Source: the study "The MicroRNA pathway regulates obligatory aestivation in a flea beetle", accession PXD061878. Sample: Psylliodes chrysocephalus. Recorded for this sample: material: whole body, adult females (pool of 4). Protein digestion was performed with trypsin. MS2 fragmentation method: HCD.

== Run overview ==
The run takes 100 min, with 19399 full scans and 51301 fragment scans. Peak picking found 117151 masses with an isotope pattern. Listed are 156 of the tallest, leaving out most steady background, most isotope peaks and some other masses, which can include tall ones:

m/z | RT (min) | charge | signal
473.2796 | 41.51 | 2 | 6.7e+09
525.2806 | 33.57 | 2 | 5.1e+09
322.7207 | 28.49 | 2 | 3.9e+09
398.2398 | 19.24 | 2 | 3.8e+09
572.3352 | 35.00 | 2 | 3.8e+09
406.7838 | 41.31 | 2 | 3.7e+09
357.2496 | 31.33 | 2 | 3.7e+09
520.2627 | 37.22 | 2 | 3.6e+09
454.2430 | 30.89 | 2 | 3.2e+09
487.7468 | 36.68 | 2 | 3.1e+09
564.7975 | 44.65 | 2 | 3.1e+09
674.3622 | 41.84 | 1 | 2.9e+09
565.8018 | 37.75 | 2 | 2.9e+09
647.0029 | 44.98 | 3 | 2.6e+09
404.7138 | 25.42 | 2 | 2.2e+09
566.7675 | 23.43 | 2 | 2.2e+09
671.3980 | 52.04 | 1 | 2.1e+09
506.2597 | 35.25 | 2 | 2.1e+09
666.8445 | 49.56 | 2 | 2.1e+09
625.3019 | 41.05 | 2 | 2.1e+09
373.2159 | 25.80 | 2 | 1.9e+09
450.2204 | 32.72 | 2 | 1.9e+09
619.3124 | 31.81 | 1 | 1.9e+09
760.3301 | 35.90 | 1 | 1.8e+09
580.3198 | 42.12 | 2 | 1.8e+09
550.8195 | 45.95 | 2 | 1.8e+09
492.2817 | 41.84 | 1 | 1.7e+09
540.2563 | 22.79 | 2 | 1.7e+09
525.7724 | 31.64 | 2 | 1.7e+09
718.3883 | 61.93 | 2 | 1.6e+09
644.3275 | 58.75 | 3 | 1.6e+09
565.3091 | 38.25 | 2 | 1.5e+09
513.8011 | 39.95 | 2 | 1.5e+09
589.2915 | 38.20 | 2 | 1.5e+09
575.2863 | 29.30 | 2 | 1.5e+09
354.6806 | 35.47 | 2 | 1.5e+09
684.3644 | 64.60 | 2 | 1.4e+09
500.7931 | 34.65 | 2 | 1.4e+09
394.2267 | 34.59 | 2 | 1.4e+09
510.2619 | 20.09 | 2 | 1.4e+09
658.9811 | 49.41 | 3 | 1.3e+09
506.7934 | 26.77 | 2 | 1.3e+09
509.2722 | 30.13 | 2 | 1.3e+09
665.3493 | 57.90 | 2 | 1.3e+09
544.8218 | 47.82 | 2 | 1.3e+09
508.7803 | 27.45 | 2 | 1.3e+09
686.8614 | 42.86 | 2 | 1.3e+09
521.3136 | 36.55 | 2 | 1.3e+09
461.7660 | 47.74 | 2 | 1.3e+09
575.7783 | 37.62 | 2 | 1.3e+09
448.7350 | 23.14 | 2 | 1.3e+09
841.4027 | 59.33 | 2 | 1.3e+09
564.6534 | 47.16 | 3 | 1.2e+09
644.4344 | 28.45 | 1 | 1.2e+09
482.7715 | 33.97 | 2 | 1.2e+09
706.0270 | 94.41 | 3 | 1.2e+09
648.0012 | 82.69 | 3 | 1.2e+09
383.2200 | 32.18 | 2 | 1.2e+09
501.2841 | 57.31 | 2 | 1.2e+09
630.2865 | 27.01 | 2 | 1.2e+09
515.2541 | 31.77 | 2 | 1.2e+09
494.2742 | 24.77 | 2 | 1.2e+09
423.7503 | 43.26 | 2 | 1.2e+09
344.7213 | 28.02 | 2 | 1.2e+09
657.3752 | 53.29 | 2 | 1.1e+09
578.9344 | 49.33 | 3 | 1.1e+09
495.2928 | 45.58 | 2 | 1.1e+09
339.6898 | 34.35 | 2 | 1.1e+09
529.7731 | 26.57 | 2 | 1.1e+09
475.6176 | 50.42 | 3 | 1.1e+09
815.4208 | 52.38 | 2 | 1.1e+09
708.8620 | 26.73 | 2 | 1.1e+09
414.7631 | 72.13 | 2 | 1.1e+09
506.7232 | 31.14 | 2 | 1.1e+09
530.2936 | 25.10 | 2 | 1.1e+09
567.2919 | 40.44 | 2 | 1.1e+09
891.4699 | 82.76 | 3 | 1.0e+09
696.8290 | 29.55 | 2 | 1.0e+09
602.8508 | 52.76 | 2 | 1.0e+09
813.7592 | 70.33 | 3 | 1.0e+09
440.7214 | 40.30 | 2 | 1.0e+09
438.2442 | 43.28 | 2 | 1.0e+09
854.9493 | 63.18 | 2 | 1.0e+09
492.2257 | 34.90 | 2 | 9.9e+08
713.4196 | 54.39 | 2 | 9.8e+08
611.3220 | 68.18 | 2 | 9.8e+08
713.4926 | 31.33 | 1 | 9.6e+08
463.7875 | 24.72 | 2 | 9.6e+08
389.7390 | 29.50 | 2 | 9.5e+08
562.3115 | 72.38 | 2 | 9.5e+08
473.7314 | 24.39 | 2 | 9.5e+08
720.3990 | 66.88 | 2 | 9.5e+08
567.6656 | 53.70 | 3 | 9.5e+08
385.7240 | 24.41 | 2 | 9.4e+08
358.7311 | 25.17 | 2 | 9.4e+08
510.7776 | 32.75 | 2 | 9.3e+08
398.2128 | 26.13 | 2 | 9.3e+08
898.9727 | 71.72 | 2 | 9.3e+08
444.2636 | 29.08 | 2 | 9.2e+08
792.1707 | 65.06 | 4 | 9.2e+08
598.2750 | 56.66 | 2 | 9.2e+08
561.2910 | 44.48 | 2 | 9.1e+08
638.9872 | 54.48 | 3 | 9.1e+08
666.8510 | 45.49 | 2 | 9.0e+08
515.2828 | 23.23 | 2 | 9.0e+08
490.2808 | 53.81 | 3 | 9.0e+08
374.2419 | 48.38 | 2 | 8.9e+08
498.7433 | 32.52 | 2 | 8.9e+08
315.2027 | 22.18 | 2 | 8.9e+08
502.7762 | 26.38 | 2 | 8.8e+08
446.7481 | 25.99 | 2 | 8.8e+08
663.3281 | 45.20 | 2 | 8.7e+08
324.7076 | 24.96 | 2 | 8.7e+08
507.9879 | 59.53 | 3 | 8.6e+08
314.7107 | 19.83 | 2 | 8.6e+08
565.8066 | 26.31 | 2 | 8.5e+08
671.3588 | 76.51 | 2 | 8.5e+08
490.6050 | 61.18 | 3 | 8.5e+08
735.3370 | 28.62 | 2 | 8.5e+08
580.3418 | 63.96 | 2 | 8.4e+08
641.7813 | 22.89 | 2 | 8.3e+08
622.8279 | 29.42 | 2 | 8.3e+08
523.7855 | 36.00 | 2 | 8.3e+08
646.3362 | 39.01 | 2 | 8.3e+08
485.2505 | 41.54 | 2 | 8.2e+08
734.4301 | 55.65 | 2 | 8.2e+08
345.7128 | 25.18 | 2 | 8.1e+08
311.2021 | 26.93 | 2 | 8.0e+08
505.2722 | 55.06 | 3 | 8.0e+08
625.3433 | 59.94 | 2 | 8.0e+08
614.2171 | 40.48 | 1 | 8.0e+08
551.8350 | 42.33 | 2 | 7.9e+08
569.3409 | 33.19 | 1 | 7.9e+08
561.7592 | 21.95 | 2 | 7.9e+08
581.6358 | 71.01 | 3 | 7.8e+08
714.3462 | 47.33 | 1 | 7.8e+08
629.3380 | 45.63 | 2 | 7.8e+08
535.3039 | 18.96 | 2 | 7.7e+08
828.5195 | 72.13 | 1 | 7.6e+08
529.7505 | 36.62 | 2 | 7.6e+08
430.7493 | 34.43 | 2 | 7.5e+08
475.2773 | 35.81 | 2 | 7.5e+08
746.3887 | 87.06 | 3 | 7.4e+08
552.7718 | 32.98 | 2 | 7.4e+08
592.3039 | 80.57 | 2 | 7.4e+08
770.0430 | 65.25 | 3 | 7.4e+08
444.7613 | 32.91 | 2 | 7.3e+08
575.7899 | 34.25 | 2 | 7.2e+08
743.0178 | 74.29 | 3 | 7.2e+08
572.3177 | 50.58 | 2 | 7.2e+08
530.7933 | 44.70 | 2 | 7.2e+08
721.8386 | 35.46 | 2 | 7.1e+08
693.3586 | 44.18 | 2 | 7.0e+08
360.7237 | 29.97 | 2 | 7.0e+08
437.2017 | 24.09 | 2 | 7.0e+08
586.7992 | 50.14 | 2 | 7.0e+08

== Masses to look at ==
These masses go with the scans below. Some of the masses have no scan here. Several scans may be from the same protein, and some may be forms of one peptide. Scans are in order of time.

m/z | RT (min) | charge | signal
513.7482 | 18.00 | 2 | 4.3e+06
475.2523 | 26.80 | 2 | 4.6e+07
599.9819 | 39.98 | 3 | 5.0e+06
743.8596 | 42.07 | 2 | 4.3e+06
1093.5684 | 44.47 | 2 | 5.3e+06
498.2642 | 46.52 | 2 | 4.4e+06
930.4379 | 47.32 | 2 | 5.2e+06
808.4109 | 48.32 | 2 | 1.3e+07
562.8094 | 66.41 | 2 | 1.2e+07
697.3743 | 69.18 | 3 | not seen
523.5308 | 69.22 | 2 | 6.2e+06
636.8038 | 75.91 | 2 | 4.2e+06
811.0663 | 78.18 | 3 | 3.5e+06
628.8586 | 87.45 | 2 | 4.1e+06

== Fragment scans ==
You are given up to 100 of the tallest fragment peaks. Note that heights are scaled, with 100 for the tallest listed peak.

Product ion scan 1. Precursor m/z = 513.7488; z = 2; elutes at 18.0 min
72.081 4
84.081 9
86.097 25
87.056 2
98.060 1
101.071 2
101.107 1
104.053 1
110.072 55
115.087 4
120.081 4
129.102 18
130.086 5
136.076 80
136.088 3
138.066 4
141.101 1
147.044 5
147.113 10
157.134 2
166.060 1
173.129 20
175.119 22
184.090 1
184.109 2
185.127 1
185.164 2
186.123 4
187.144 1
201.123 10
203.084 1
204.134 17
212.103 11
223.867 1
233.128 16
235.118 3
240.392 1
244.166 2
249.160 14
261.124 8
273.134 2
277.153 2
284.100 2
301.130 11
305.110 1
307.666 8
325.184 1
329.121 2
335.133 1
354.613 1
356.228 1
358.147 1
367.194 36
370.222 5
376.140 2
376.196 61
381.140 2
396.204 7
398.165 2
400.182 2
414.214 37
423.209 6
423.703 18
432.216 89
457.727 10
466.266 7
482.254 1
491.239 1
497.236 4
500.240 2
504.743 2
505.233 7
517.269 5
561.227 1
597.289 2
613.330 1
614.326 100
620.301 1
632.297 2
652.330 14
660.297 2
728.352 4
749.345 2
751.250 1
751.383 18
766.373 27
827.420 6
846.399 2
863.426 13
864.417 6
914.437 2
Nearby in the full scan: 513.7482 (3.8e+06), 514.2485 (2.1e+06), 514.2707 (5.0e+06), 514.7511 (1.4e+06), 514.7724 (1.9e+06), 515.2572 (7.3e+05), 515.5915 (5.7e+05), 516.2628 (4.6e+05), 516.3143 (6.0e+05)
Putative IDs: {"YPNGEVYGK": "confident, 99%"}
From: Cuticular protein (PSYICH_LOCUS275, A0A9P0CGM0)
Fragment assignments:
72.081,immonium V
84.081,immonium K-NH3
87.056,immonium N
101.107,immonium K
129.102,y1-H2O
130.086,y1-NH3
136.076,immonium Y
147.113,y1
186.123,y2-H2O
204.134,y2
233.128,a2
261.124,b2
367.194,y3
398.165,int PNGE
400.182,int NGEV
423.209,y8-H2O^2
423.703,y8-NH3^2
432.216,y8^2
466.266,y4
497.236,int PNGEV
504.743,precursor-H2O^2
505.233,precursor-NH3^2
561.227,b5
652.330,y6
660.297,b6
749.345,y7-NH3
766.373,y7
846.399,y8-NH3
863.426,y8

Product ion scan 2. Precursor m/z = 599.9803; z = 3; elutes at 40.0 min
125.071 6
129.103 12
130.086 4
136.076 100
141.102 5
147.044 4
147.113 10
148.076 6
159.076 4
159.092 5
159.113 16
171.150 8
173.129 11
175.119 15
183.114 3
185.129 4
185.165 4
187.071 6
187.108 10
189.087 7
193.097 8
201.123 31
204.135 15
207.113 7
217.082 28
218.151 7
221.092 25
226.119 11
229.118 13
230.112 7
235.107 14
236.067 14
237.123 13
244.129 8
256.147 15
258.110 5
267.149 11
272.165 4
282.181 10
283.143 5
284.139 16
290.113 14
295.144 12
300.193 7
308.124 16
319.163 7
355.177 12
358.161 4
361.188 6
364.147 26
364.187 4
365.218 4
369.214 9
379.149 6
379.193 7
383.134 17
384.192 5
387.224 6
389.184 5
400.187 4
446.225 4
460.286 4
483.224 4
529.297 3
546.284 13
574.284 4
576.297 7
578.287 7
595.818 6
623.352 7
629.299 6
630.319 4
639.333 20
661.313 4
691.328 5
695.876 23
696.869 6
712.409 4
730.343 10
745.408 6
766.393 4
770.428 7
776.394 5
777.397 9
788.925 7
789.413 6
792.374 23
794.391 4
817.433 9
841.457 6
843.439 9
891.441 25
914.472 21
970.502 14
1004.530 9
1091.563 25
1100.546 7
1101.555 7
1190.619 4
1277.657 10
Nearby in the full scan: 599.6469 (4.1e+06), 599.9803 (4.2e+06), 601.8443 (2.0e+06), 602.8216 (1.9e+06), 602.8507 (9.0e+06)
Putative IDs: unassigned

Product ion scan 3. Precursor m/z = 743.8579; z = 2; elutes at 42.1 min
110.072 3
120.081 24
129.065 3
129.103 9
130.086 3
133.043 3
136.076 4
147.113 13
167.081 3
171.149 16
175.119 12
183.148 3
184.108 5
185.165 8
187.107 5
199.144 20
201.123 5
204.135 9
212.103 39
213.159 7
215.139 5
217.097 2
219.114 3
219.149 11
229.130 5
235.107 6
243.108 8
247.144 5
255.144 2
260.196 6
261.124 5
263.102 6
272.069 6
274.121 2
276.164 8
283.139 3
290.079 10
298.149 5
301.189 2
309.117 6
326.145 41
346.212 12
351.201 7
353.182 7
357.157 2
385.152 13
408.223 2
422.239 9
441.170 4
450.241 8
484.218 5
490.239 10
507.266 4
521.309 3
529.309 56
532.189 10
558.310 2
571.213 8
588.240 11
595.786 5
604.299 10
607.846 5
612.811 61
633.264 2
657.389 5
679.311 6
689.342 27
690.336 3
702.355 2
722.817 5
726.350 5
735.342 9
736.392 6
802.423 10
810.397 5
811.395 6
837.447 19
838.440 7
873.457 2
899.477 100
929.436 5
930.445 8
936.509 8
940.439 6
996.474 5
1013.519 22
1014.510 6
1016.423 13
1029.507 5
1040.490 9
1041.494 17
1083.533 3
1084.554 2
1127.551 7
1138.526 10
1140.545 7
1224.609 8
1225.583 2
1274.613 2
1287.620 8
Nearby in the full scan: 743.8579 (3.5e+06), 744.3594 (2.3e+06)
Putative IDs: {"FDPNNPLC[+57.0215]PGVTR": "confident, 99%"}
From: Galactose-1-phosphate uridylyltransferase (PSYICH_LOCUS6578, A0A9P0GD81)
Fragment assignments:
120.081,immonium F
133.043,immonium C(cam)
175.119,y1
184.108,int PN-CO
201.123,int VT
212.103,int PN
235.107,a2
263.102,b2
274.121,int LC[+57.0215]
276.164,y2
326.145,int PNN
441.170,int DPNN
450.241,y8^2
507.266,y9^2
529.309,y5
571.213,b5-NH3
588.240,b5
604.299,y11-NH3^2
612.811,y11^2
689.342,y6
735.342,precursor-NH3^2
802.423,y7
899.477,y8
1013.519,y9
1224.609,y11
Apparently also in the isolation window: EC[+57.0215]IM[+15.9949]VTSGAVAFGK [z=2] - y1 147.113, y2 204.135, b2 290.079, y3 351.201, y4 422.239, y5 521.309, y9 837.447, y10 936.509

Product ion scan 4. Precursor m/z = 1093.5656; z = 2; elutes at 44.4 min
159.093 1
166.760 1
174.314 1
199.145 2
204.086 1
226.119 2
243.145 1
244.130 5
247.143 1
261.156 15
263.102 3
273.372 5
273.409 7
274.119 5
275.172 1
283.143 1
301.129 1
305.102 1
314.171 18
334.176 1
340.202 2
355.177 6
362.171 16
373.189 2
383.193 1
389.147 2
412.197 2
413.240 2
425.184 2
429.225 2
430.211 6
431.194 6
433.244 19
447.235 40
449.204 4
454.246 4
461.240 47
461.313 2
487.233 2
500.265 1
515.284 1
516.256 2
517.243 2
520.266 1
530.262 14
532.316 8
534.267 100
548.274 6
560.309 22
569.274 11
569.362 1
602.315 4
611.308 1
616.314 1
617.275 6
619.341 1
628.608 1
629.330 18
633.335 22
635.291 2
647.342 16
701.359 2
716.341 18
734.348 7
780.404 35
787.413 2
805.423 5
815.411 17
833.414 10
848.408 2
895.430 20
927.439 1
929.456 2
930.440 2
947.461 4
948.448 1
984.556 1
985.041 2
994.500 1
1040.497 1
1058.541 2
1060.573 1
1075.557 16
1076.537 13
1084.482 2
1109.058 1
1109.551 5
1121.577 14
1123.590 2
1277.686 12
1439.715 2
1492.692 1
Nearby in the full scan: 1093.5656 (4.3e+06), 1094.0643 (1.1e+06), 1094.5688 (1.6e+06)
Putative IDs: no reliable match

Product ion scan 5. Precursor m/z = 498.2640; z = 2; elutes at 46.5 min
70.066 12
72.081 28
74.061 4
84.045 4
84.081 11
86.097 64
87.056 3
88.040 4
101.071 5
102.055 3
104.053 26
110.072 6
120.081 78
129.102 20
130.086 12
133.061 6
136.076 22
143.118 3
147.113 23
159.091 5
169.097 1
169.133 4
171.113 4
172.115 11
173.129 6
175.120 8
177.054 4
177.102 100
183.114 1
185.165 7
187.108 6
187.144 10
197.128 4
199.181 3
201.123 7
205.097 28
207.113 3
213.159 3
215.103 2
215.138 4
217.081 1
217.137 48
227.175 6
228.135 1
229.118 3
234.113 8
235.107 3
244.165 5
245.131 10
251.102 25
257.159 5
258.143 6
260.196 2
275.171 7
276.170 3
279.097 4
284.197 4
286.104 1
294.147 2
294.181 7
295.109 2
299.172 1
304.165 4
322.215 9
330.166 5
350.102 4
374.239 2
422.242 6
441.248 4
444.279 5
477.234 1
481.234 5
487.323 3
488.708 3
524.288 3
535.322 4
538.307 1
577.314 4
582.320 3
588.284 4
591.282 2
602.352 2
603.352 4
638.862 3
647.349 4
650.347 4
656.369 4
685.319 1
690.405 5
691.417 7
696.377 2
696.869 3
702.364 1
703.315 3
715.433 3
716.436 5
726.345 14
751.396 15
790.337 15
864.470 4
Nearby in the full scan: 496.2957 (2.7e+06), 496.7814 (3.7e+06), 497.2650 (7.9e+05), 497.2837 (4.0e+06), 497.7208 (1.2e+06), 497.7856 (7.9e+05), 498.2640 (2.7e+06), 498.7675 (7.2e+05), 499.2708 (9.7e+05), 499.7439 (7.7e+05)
Putative IDs: {"MLTDIFQK": "confident, 99%"}
From: TOG domain-containing protein (PSYICH_LOCUS273, A0A9P0CDB2)
Fragment assignments:
74.061,immonium T
84.045,immonium Q-NH3
84.081,immonium K-NH3
86.097,immonium L/I
88.040,immonium D
101.071,immonium Q
104.053,immonium M
120.081,immonium F
129.102,y1-H2O
130.086,y1-NH3
147.113,y1
217.137,a2
245.131,b2
257.159,y2-H2O
258.143,y2-NH3
275.171,y2
330.166,int LTD
422.242,y3
477.234,int TDIF
535.322,y4
650.347,y5
751.396,y6
Apparently also in the isolation window: GFSDM[+15.9949]FFK [z=2] - b2 205.097, y2 294.181, y3 441.248, y4 588.284, y5 703.315, y6 790.337

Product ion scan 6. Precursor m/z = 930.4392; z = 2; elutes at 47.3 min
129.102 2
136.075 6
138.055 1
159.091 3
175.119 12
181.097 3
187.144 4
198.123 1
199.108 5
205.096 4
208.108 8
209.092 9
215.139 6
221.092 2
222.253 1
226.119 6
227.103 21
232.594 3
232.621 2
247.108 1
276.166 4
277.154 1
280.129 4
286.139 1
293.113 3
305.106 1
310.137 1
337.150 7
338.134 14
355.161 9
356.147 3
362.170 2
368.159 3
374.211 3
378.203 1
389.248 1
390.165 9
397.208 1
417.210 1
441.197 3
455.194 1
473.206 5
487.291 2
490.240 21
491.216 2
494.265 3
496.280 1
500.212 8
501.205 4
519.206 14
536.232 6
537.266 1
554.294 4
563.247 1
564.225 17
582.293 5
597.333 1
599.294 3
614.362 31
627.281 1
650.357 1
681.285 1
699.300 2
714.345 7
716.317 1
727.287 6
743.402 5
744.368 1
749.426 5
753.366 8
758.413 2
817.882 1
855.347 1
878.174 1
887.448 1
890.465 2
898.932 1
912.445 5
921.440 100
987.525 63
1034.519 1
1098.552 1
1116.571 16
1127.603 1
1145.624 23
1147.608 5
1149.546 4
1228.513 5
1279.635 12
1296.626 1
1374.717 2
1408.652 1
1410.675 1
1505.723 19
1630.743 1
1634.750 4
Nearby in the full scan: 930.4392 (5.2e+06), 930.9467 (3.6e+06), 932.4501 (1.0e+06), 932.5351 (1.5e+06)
Putative IDs: {"QPEPEYEPFEPQITR": "fairly confident, 90%"}
From: Cuticular protein (PSYICH_LOCUS275, A0A9P0CGM0)
Fragment assignments:
136.075,immonium Y
175.119,y1
187.144,int IT-CO
198.123,a2
199.108,int PE-CO
208.108,b2-H2O
209.092,b2-NH3
215.139,int IT
226.119,b2
227.103,int PE
276.166,y2
293.113,int EY
337.150,b3-H2O
338.134,b3-NH3
355.161,b3
356.147,int EPE
389.248,y3
390.165,int PEY
494.265,y8^2
519.206,int EPEY
563.247,b5-H2O
564.225,b5-NH3
597.333,y5-NH3
614.362,y5
727.287,b6-NH3
743.402,y6
744.368,y12-H2O^2
753.366,y12^2
817.882,y13^2
855.347,b7-H2O
890.465,y7
921.440,precursor-H2O^2
987.525,y8
1098.552,y9-H2O
1116.571,y9
1228.513,b10-H2O
1279.635,y10
1408.652,y11
1505.723,y12
1634.750,y13

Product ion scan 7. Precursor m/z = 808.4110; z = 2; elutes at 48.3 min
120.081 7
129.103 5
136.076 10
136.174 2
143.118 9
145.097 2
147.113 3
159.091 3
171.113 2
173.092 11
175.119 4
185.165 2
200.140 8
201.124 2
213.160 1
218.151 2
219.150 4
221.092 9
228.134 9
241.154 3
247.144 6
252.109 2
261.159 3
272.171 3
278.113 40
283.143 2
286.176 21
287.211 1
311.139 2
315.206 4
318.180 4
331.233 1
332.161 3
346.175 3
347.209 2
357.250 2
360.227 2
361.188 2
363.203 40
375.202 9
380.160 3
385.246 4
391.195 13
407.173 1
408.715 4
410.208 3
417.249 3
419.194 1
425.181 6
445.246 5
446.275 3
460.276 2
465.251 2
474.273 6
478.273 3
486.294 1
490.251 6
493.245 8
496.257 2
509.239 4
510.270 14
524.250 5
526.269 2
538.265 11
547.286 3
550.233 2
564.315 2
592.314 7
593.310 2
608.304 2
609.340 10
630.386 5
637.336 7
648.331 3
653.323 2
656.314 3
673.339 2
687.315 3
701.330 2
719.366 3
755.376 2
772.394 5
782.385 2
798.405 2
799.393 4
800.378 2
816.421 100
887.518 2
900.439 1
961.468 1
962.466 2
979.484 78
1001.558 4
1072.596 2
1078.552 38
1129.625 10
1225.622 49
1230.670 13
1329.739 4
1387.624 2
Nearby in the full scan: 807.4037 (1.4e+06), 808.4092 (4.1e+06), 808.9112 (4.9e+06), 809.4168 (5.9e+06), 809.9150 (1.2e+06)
Putative IDs: {"YGGIFVYPATTSSPR": "confident, 99%"}
From: Fructose-1,6-bisphosphatase isozyme 2 (PSYICH_LOCUS1539, A0A9P0CK28)
Fragment assignments:
120.081,immonium F
136.076,immonium Y
143.118,int GI-CO
145.097,int AT-CO
171.113,int GI
173.092,int AT
175.119,y1
219.150,int FV-CO
221.092,b2
228.134,int GGI
247.144,int FV
261.159,int IF
272.171,y2
278.113,b3
318.180,int GIF
332.161,int YPA
360.227,int IFV
363.203,a4
375.202,int GGIF
391.195,b4
408.715,y8^2
410.208,int FVY
417.249,int GIFV
490.251,y9^2
510.270,a5
538.265,b5
547.286,y5
609.340,a6
637.336,b6
648.331,y6
719.366,y7
782.385,b7-H2O
798.405,y8-H2O
816.421,y8
961.468,y9-H2O
962.466,y9-NH3
979.484,y9
1078.552,y10
1225.622,y11

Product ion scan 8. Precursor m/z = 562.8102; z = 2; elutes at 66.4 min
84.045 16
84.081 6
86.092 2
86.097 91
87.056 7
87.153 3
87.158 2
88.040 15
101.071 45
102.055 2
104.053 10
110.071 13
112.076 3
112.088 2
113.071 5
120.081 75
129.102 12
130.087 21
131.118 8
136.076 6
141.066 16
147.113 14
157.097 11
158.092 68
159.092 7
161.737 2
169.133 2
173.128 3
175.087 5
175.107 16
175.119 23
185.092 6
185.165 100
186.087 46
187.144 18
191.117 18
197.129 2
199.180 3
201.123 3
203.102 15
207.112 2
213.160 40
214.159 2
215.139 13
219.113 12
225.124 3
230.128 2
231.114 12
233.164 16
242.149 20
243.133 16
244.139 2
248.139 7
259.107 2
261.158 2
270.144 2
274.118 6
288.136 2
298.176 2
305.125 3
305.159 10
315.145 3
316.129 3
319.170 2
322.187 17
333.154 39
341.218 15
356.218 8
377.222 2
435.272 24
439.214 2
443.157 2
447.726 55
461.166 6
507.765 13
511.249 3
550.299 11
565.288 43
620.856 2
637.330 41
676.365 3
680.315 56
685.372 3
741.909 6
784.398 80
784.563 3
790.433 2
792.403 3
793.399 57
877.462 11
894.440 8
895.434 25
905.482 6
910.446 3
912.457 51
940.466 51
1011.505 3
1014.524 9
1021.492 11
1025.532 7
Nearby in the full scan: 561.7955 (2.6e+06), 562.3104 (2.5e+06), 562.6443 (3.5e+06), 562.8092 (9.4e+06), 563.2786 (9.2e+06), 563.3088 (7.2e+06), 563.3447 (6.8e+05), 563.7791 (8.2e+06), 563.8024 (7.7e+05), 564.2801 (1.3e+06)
Putative IDs: {"VLQFSDLFR": "confident, 99%"}
From: Myosin motor domain-containing protein (PSYICH_LOCUS3496, A0A9P0CE47)
Fragment assignments:
84.045,immonium Q-NH3
86.097,immonium L/I
88.040,immonium D
101.071,immonium Q
112.088,immonium R-NH3
120.081,immonium F
158.092,y1-NH3
175.119,y1
185.165,a2
213.160,b2
233.164,int LF-CO
242.149,int LQ
261.158,int LF
305.159,y2-NH3
319.170,y5^2
322.187,y2
341.218,b3
435.272,y3
447.726,y7-H2O^2
550.299,y4
637.330,y5
784.398,y6
894.440,y7-H2O
895.434,y7-NH3
912.457,y7
1025.532,y8
Apparently also in the isolation window: NAFLDGWFR [z=2] - b2 186.087, b3 333.154, y4 565.288, y5 680.315, y6 793.399, y7 940.466, y8 1011.505

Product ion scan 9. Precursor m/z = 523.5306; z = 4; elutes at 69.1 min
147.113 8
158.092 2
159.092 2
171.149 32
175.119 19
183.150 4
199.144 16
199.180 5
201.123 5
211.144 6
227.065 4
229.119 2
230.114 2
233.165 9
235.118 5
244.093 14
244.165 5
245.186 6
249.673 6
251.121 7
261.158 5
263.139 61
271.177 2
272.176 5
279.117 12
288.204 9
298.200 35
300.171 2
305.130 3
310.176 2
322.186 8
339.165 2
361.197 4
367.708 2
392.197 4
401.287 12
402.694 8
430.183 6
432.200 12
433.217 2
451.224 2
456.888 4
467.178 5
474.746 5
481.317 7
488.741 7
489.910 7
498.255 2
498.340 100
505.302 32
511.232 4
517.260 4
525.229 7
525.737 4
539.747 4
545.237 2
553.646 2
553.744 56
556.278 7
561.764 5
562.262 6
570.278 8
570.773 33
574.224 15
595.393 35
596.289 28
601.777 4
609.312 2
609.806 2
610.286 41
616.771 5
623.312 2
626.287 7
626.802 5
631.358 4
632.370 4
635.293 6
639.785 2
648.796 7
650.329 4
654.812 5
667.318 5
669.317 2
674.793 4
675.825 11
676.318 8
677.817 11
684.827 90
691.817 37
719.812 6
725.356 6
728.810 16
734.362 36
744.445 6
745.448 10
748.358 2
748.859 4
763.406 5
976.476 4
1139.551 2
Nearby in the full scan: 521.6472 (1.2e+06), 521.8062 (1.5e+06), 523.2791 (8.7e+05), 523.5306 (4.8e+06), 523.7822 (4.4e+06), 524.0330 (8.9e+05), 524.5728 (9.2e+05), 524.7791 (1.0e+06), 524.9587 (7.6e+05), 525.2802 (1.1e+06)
Putative IDs: {"DQPHWTFHGIYLPPLLR isolated at M+1": "confident, 99%"}
From: Galactose-1-phosphate uridylyltransferase (PSYICH_LOCUS6578, A0A9P0GD81)
Fragment assignments:
158.092,y1-NH3
159.092,immonium W
175.119,y1
227.065,b2-NH3
244.093,b2
249.673,y4^2
271.177,y2-NH3
288.204,y2
298.200,y5^2
401.287,y3
481.317,y4-NH3
498.340,y4
525.229,b8^2
553.744,b9^2
595.393,y5
601.777,b10-NH3^2
610.286,b10^2
669.317,int PHWTF
691.817,b11^2
748.358,b12^2
748.859,b12^2 iso1

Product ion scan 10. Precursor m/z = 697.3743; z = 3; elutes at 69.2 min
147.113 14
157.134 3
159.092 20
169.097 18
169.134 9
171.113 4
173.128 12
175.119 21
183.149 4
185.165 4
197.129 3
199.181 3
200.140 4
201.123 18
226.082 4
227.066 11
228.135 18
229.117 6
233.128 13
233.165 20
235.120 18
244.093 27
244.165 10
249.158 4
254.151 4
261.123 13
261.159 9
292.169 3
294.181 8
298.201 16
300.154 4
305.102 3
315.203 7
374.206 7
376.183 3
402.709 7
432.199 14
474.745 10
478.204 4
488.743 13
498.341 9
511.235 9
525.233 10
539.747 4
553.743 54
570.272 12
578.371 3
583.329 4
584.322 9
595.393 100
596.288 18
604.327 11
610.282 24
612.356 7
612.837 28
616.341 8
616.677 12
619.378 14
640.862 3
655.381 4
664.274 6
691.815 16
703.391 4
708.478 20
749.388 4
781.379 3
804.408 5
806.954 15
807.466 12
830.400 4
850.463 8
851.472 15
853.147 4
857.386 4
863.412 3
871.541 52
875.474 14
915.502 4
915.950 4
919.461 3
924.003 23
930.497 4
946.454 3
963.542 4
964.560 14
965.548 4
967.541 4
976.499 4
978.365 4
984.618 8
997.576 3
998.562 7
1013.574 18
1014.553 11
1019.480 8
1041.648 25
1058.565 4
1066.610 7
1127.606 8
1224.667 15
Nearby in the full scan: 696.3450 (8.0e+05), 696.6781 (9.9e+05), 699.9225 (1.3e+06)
Putative IDs: {"DQPHWTFHGIYLPPLLR": "confident, 99%"}
From: Galactose-1-phosphate uridylyltransferase (PSYICH_LOCUS6578, A0A9P0GD81)
Fragment assignments:
159.092,immonium W
175.119,y1
226.082,b2-H2O
227.066,b2-NH3
235.120,int PH
244.093,b2
298.201,y5^2
374.206,int YLP
478.204,b4
498.341,y4
525.233,b8^2
553.743,b9^2
578.371,y5-NH3
595.393,y5
610.282,b10^2
616.341,y15^3
616.677,y15^3 iso1
691.815,b11^2
708.478,y6
806.954,y13^2
871.541,y7
875.474,y14^2
915.502,y15-NH3^2
924.003,y15^2
984.618,y8
1041.648,y9
Apparently also in the isolation window: GLGVVAASPFVFVK [z=2] - y1 147.113, b2 171.113, b3 228.135, b8 655.381, y9 965.548, b11 998.562

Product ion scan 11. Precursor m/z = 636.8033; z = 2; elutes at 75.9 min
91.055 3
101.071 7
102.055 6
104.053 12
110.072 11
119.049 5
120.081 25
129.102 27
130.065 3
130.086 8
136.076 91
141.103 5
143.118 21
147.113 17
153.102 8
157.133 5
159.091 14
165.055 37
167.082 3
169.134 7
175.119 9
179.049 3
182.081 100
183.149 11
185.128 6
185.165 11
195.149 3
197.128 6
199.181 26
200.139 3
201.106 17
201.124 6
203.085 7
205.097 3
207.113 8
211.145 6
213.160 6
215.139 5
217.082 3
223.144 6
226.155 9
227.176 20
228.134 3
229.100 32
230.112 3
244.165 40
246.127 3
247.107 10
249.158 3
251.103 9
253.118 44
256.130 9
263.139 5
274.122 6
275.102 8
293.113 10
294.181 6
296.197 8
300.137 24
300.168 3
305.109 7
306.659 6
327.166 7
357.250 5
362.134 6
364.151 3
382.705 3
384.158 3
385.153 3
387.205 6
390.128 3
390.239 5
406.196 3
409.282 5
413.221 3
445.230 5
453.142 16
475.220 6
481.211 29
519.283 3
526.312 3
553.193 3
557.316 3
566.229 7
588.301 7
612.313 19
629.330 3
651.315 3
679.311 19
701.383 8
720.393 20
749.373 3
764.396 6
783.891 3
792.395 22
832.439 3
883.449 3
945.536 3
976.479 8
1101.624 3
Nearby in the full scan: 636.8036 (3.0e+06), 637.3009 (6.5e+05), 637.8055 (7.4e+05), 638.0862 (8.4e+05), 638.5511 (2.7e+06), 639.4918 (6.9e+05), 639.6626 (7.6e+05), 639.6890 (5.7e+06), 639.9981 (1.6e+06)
Putative IDs: {"LLYEC[+57.0215]IPMAY": "confident, 99%"}
From: Fructose-1,6-bisphosphatase isozyme 2 (PSYICH_LOCUS1539, A0A9P0CK28)
Fragment assignments:
102.055,immonium E
104.053,immonium M
136.076,immonium Y
182.081,y1
199.181,a2
227.176,b2
253.118,y2
300.137,int PMA
384.158,y3
390.239,b3
406.196,int LYE
413.221,int IPMA
453.142,int YEC[+57.0215]
481.211,y4
519.283,b4
566.229,int LYEC[+57.0215]
651.315,a5
679.311,b5
764.396,a6
792.395,b6

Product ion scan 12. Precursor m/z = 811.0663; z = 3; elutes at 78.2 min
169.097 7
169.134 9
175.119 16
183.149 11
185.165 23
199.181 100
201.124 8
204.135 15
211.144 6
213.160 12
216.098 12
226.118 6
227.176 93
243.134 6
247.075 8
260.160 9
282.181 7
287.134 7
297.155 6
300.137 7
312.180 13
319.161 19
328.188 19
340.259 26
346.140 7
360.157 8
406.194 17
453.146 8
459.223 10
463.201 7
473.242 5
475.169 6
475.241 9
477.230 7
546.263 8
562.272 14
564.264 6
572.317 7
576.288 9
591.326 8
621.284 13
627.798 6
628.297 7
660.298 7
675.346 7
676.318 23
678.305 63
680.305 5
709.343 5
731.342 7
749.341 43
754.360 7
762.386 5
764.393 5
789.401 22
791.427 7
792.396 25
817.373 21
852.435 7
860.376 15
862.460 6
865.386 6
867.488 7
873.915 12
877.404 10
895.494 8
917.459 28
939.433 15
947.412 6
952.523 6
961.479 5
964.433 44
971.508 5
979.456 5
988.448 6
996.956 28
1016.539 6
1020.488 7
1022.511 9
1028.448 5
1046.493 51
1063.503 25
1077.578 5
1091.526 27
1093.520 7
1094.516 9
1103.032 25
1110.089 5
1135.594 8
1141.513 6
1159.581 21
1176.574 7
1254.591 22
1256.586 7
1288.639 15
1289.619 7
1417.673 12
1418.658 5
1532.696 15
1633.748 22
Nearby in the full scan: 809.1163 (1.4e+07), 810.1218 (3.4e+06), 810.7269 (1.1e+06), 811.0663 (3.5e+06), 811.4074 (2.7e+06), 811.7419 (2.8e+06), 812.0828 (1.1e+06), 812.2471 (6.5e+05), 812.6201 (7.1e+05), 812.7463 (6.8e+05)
Putative IDs: {"LLYEC[+57.0215]IPMAYIVSQAGGSASN[+0.9840]GK isolated at M+1": "tentative, 50%"}
From: Fructose-1,6-bisphosphatase isozyme 2 (PSYICH_LOCUS1539, A0A9P0CK28), if the peptide is right
Fragment assignments:
183.149,int IP-CO
185.165,int IV-CO
199.181,a2
204.135,y2
211.144,int IP
213.160,int IV
216.098,int SQ
227.176,b2
287.134,int SQA
300.137,int PMA
319.161,y3
406.194,y4
453.146,int YEC[+57.0215]
459.223,y5-H2O
463.201,int PMAY
477.230,y5
564.264,y6
576.288,int PMAYI
621.284,y7
660.298,y8-H2O
678.305,y8
749.341,y9
792.396,b6
860.376,y10-NH3
877.404,y10
947.412,y11-NH3
964.433,y11
1020.488,b8
1063.503,y12
1091.526,b9
1254.591,b10

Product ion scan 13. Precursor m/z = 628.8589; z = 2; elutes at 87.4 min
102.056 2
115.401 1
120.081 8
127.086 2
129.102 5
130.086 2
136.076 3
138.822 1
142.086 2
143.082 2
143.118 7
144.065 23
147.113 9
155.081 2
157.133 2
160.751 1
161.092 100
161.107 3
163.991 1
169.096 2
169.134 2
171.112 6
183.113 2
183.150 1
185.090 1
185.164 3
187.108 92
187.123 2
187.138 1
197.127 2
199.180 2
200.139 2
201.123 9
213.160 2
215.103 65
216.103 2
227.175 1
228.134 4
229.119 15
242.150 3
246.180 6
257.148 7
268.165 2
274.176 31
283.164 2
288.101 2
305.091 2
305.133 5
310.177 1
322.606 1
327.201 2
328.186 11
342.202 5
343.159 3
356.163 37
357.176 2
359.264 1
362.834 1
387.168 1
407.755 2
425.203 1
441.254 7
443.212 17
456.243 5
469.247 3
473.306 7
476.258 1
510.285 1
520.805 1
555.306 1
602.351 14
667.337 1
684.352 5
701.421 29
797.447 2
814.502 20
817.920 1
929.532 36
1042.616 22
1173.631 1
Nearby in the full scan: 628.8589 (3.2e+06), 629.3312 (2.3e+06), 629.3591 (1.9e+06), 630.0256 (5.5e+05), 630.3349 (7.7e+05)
Putative IDs: {"DVLDIVENLVK": "confident, 99%"}
From: TOG domain-containing protein (PSYICH_LOCUS273, A0A9P0CDB2)
Fragment assignments:
102.056,immonium E
129.102,y1-H2O
130.086,y1-NH3
147.113,y1
185.164,int VL-CO
187.108,a2
200.139,int NL-CO
201.123,int LD-CO
213.160,int VL
215.103,b2
228.134,int NL
229.119,int LD
246.180,y2
310.177,b3-H2O
327.201,int NLV
328.186,b3
342.202,int LDI
343.159,int VEN
357.176,int ENL
359.264,y3
407.755,y7^2
425.203,b4-H2O
443.212,b4
456.243,int IVEN
473.306,y4
602.351,y5
701.421,y6
814.502,y7
929.532,y8
1042.616,y9

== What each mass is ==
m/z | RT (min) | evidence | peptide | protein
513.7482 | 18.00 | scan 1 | YPNGEVYGK | Cuticular protein (A0A9P0CGM0)
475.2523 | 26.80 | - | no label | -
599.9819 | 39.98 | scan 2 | no label | -
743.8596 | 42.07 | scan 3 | FDPNNPLC[+57.0215]PGVTR | Galactose-1-phosphate uridylyltransferase (A0A9P0GD81)
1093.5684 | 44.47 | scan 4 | no label | -
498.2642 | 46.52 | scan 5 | MLTDIFQK | TOG domain-containing protein (A0A9P0CDB2)
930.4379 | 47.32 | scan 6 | QPEPEYEPFEPQITR | Cuticular protein (A0A9P0CGM0)
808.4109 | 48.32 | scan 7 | YGGIFVYPATTSSPR | Fructose-1,6-bisphosphatase isozyme 2 (A0A9P0CK28)
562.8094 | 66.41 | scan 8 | VLQFSDLFR | Myosin motor domain-containing protein (A0A9P0CE47)
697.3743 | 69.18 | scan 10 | DQPHWTFHGIYLPPLLR | Galactose-1-phosphate uridylyltransferase (A0A9P0GD81)
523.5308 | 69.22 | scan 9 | DQPHWTFHGIYLPPLLR isolated at M+1 | Galactose-1-phosphate uridylyltransferase (A0A9P0GD81)
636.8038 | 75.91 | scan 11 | LLYEC[+57.0215]IPMAY | Fructose-1,6-bisphosphatase isozyme 2 (A0A9P0CK28)
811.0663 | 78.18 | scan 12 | LLYEC[+57.0215]IPMAYIVSQAGGSASN[+0.9840]GK isolated at M+1 (uncertain) | Fructose-1,6-bisphosphatase isozyme 2 (A0A9P0CK28), if the peptide is right
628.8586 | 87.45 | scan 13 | DVLDIVENLVK | TOG domain-containing protein (A0A9P0CDB2)

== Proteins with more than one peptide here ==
- Scans 1 and 6: 2 peptides of Cuticular protein (PSYICH_LOCUS275, A0A9P0CGM0). These scans cover residues 90-98 and 196-210 of its 334 residues.
- Scans 3, 9 and 10: 2 peptides of Galactose-1-phosphate uridylyltransferase (PSYICH_LOCUS6578, A0A9P0GD81). These scans cover residues 51-63 and 295-311 of its 350 residues.
- Scans 5 and 13: 2 peptides of TOG domain-containing protein (PSYICH_LOCUS273, A0A9P0CDB2). These scans cover residues 298-308 and 1825-1832 of its 1942 residues.
- Scans 7 and 11: 2 peptides of Fructose-1,6-bisphosphatase isozyme 2 (PSYICH_LOCUS1539, A0A9P0CK28). These scans cover residues 257-271 and 276-285 of its 337 residues. Scan 12 may belong here too.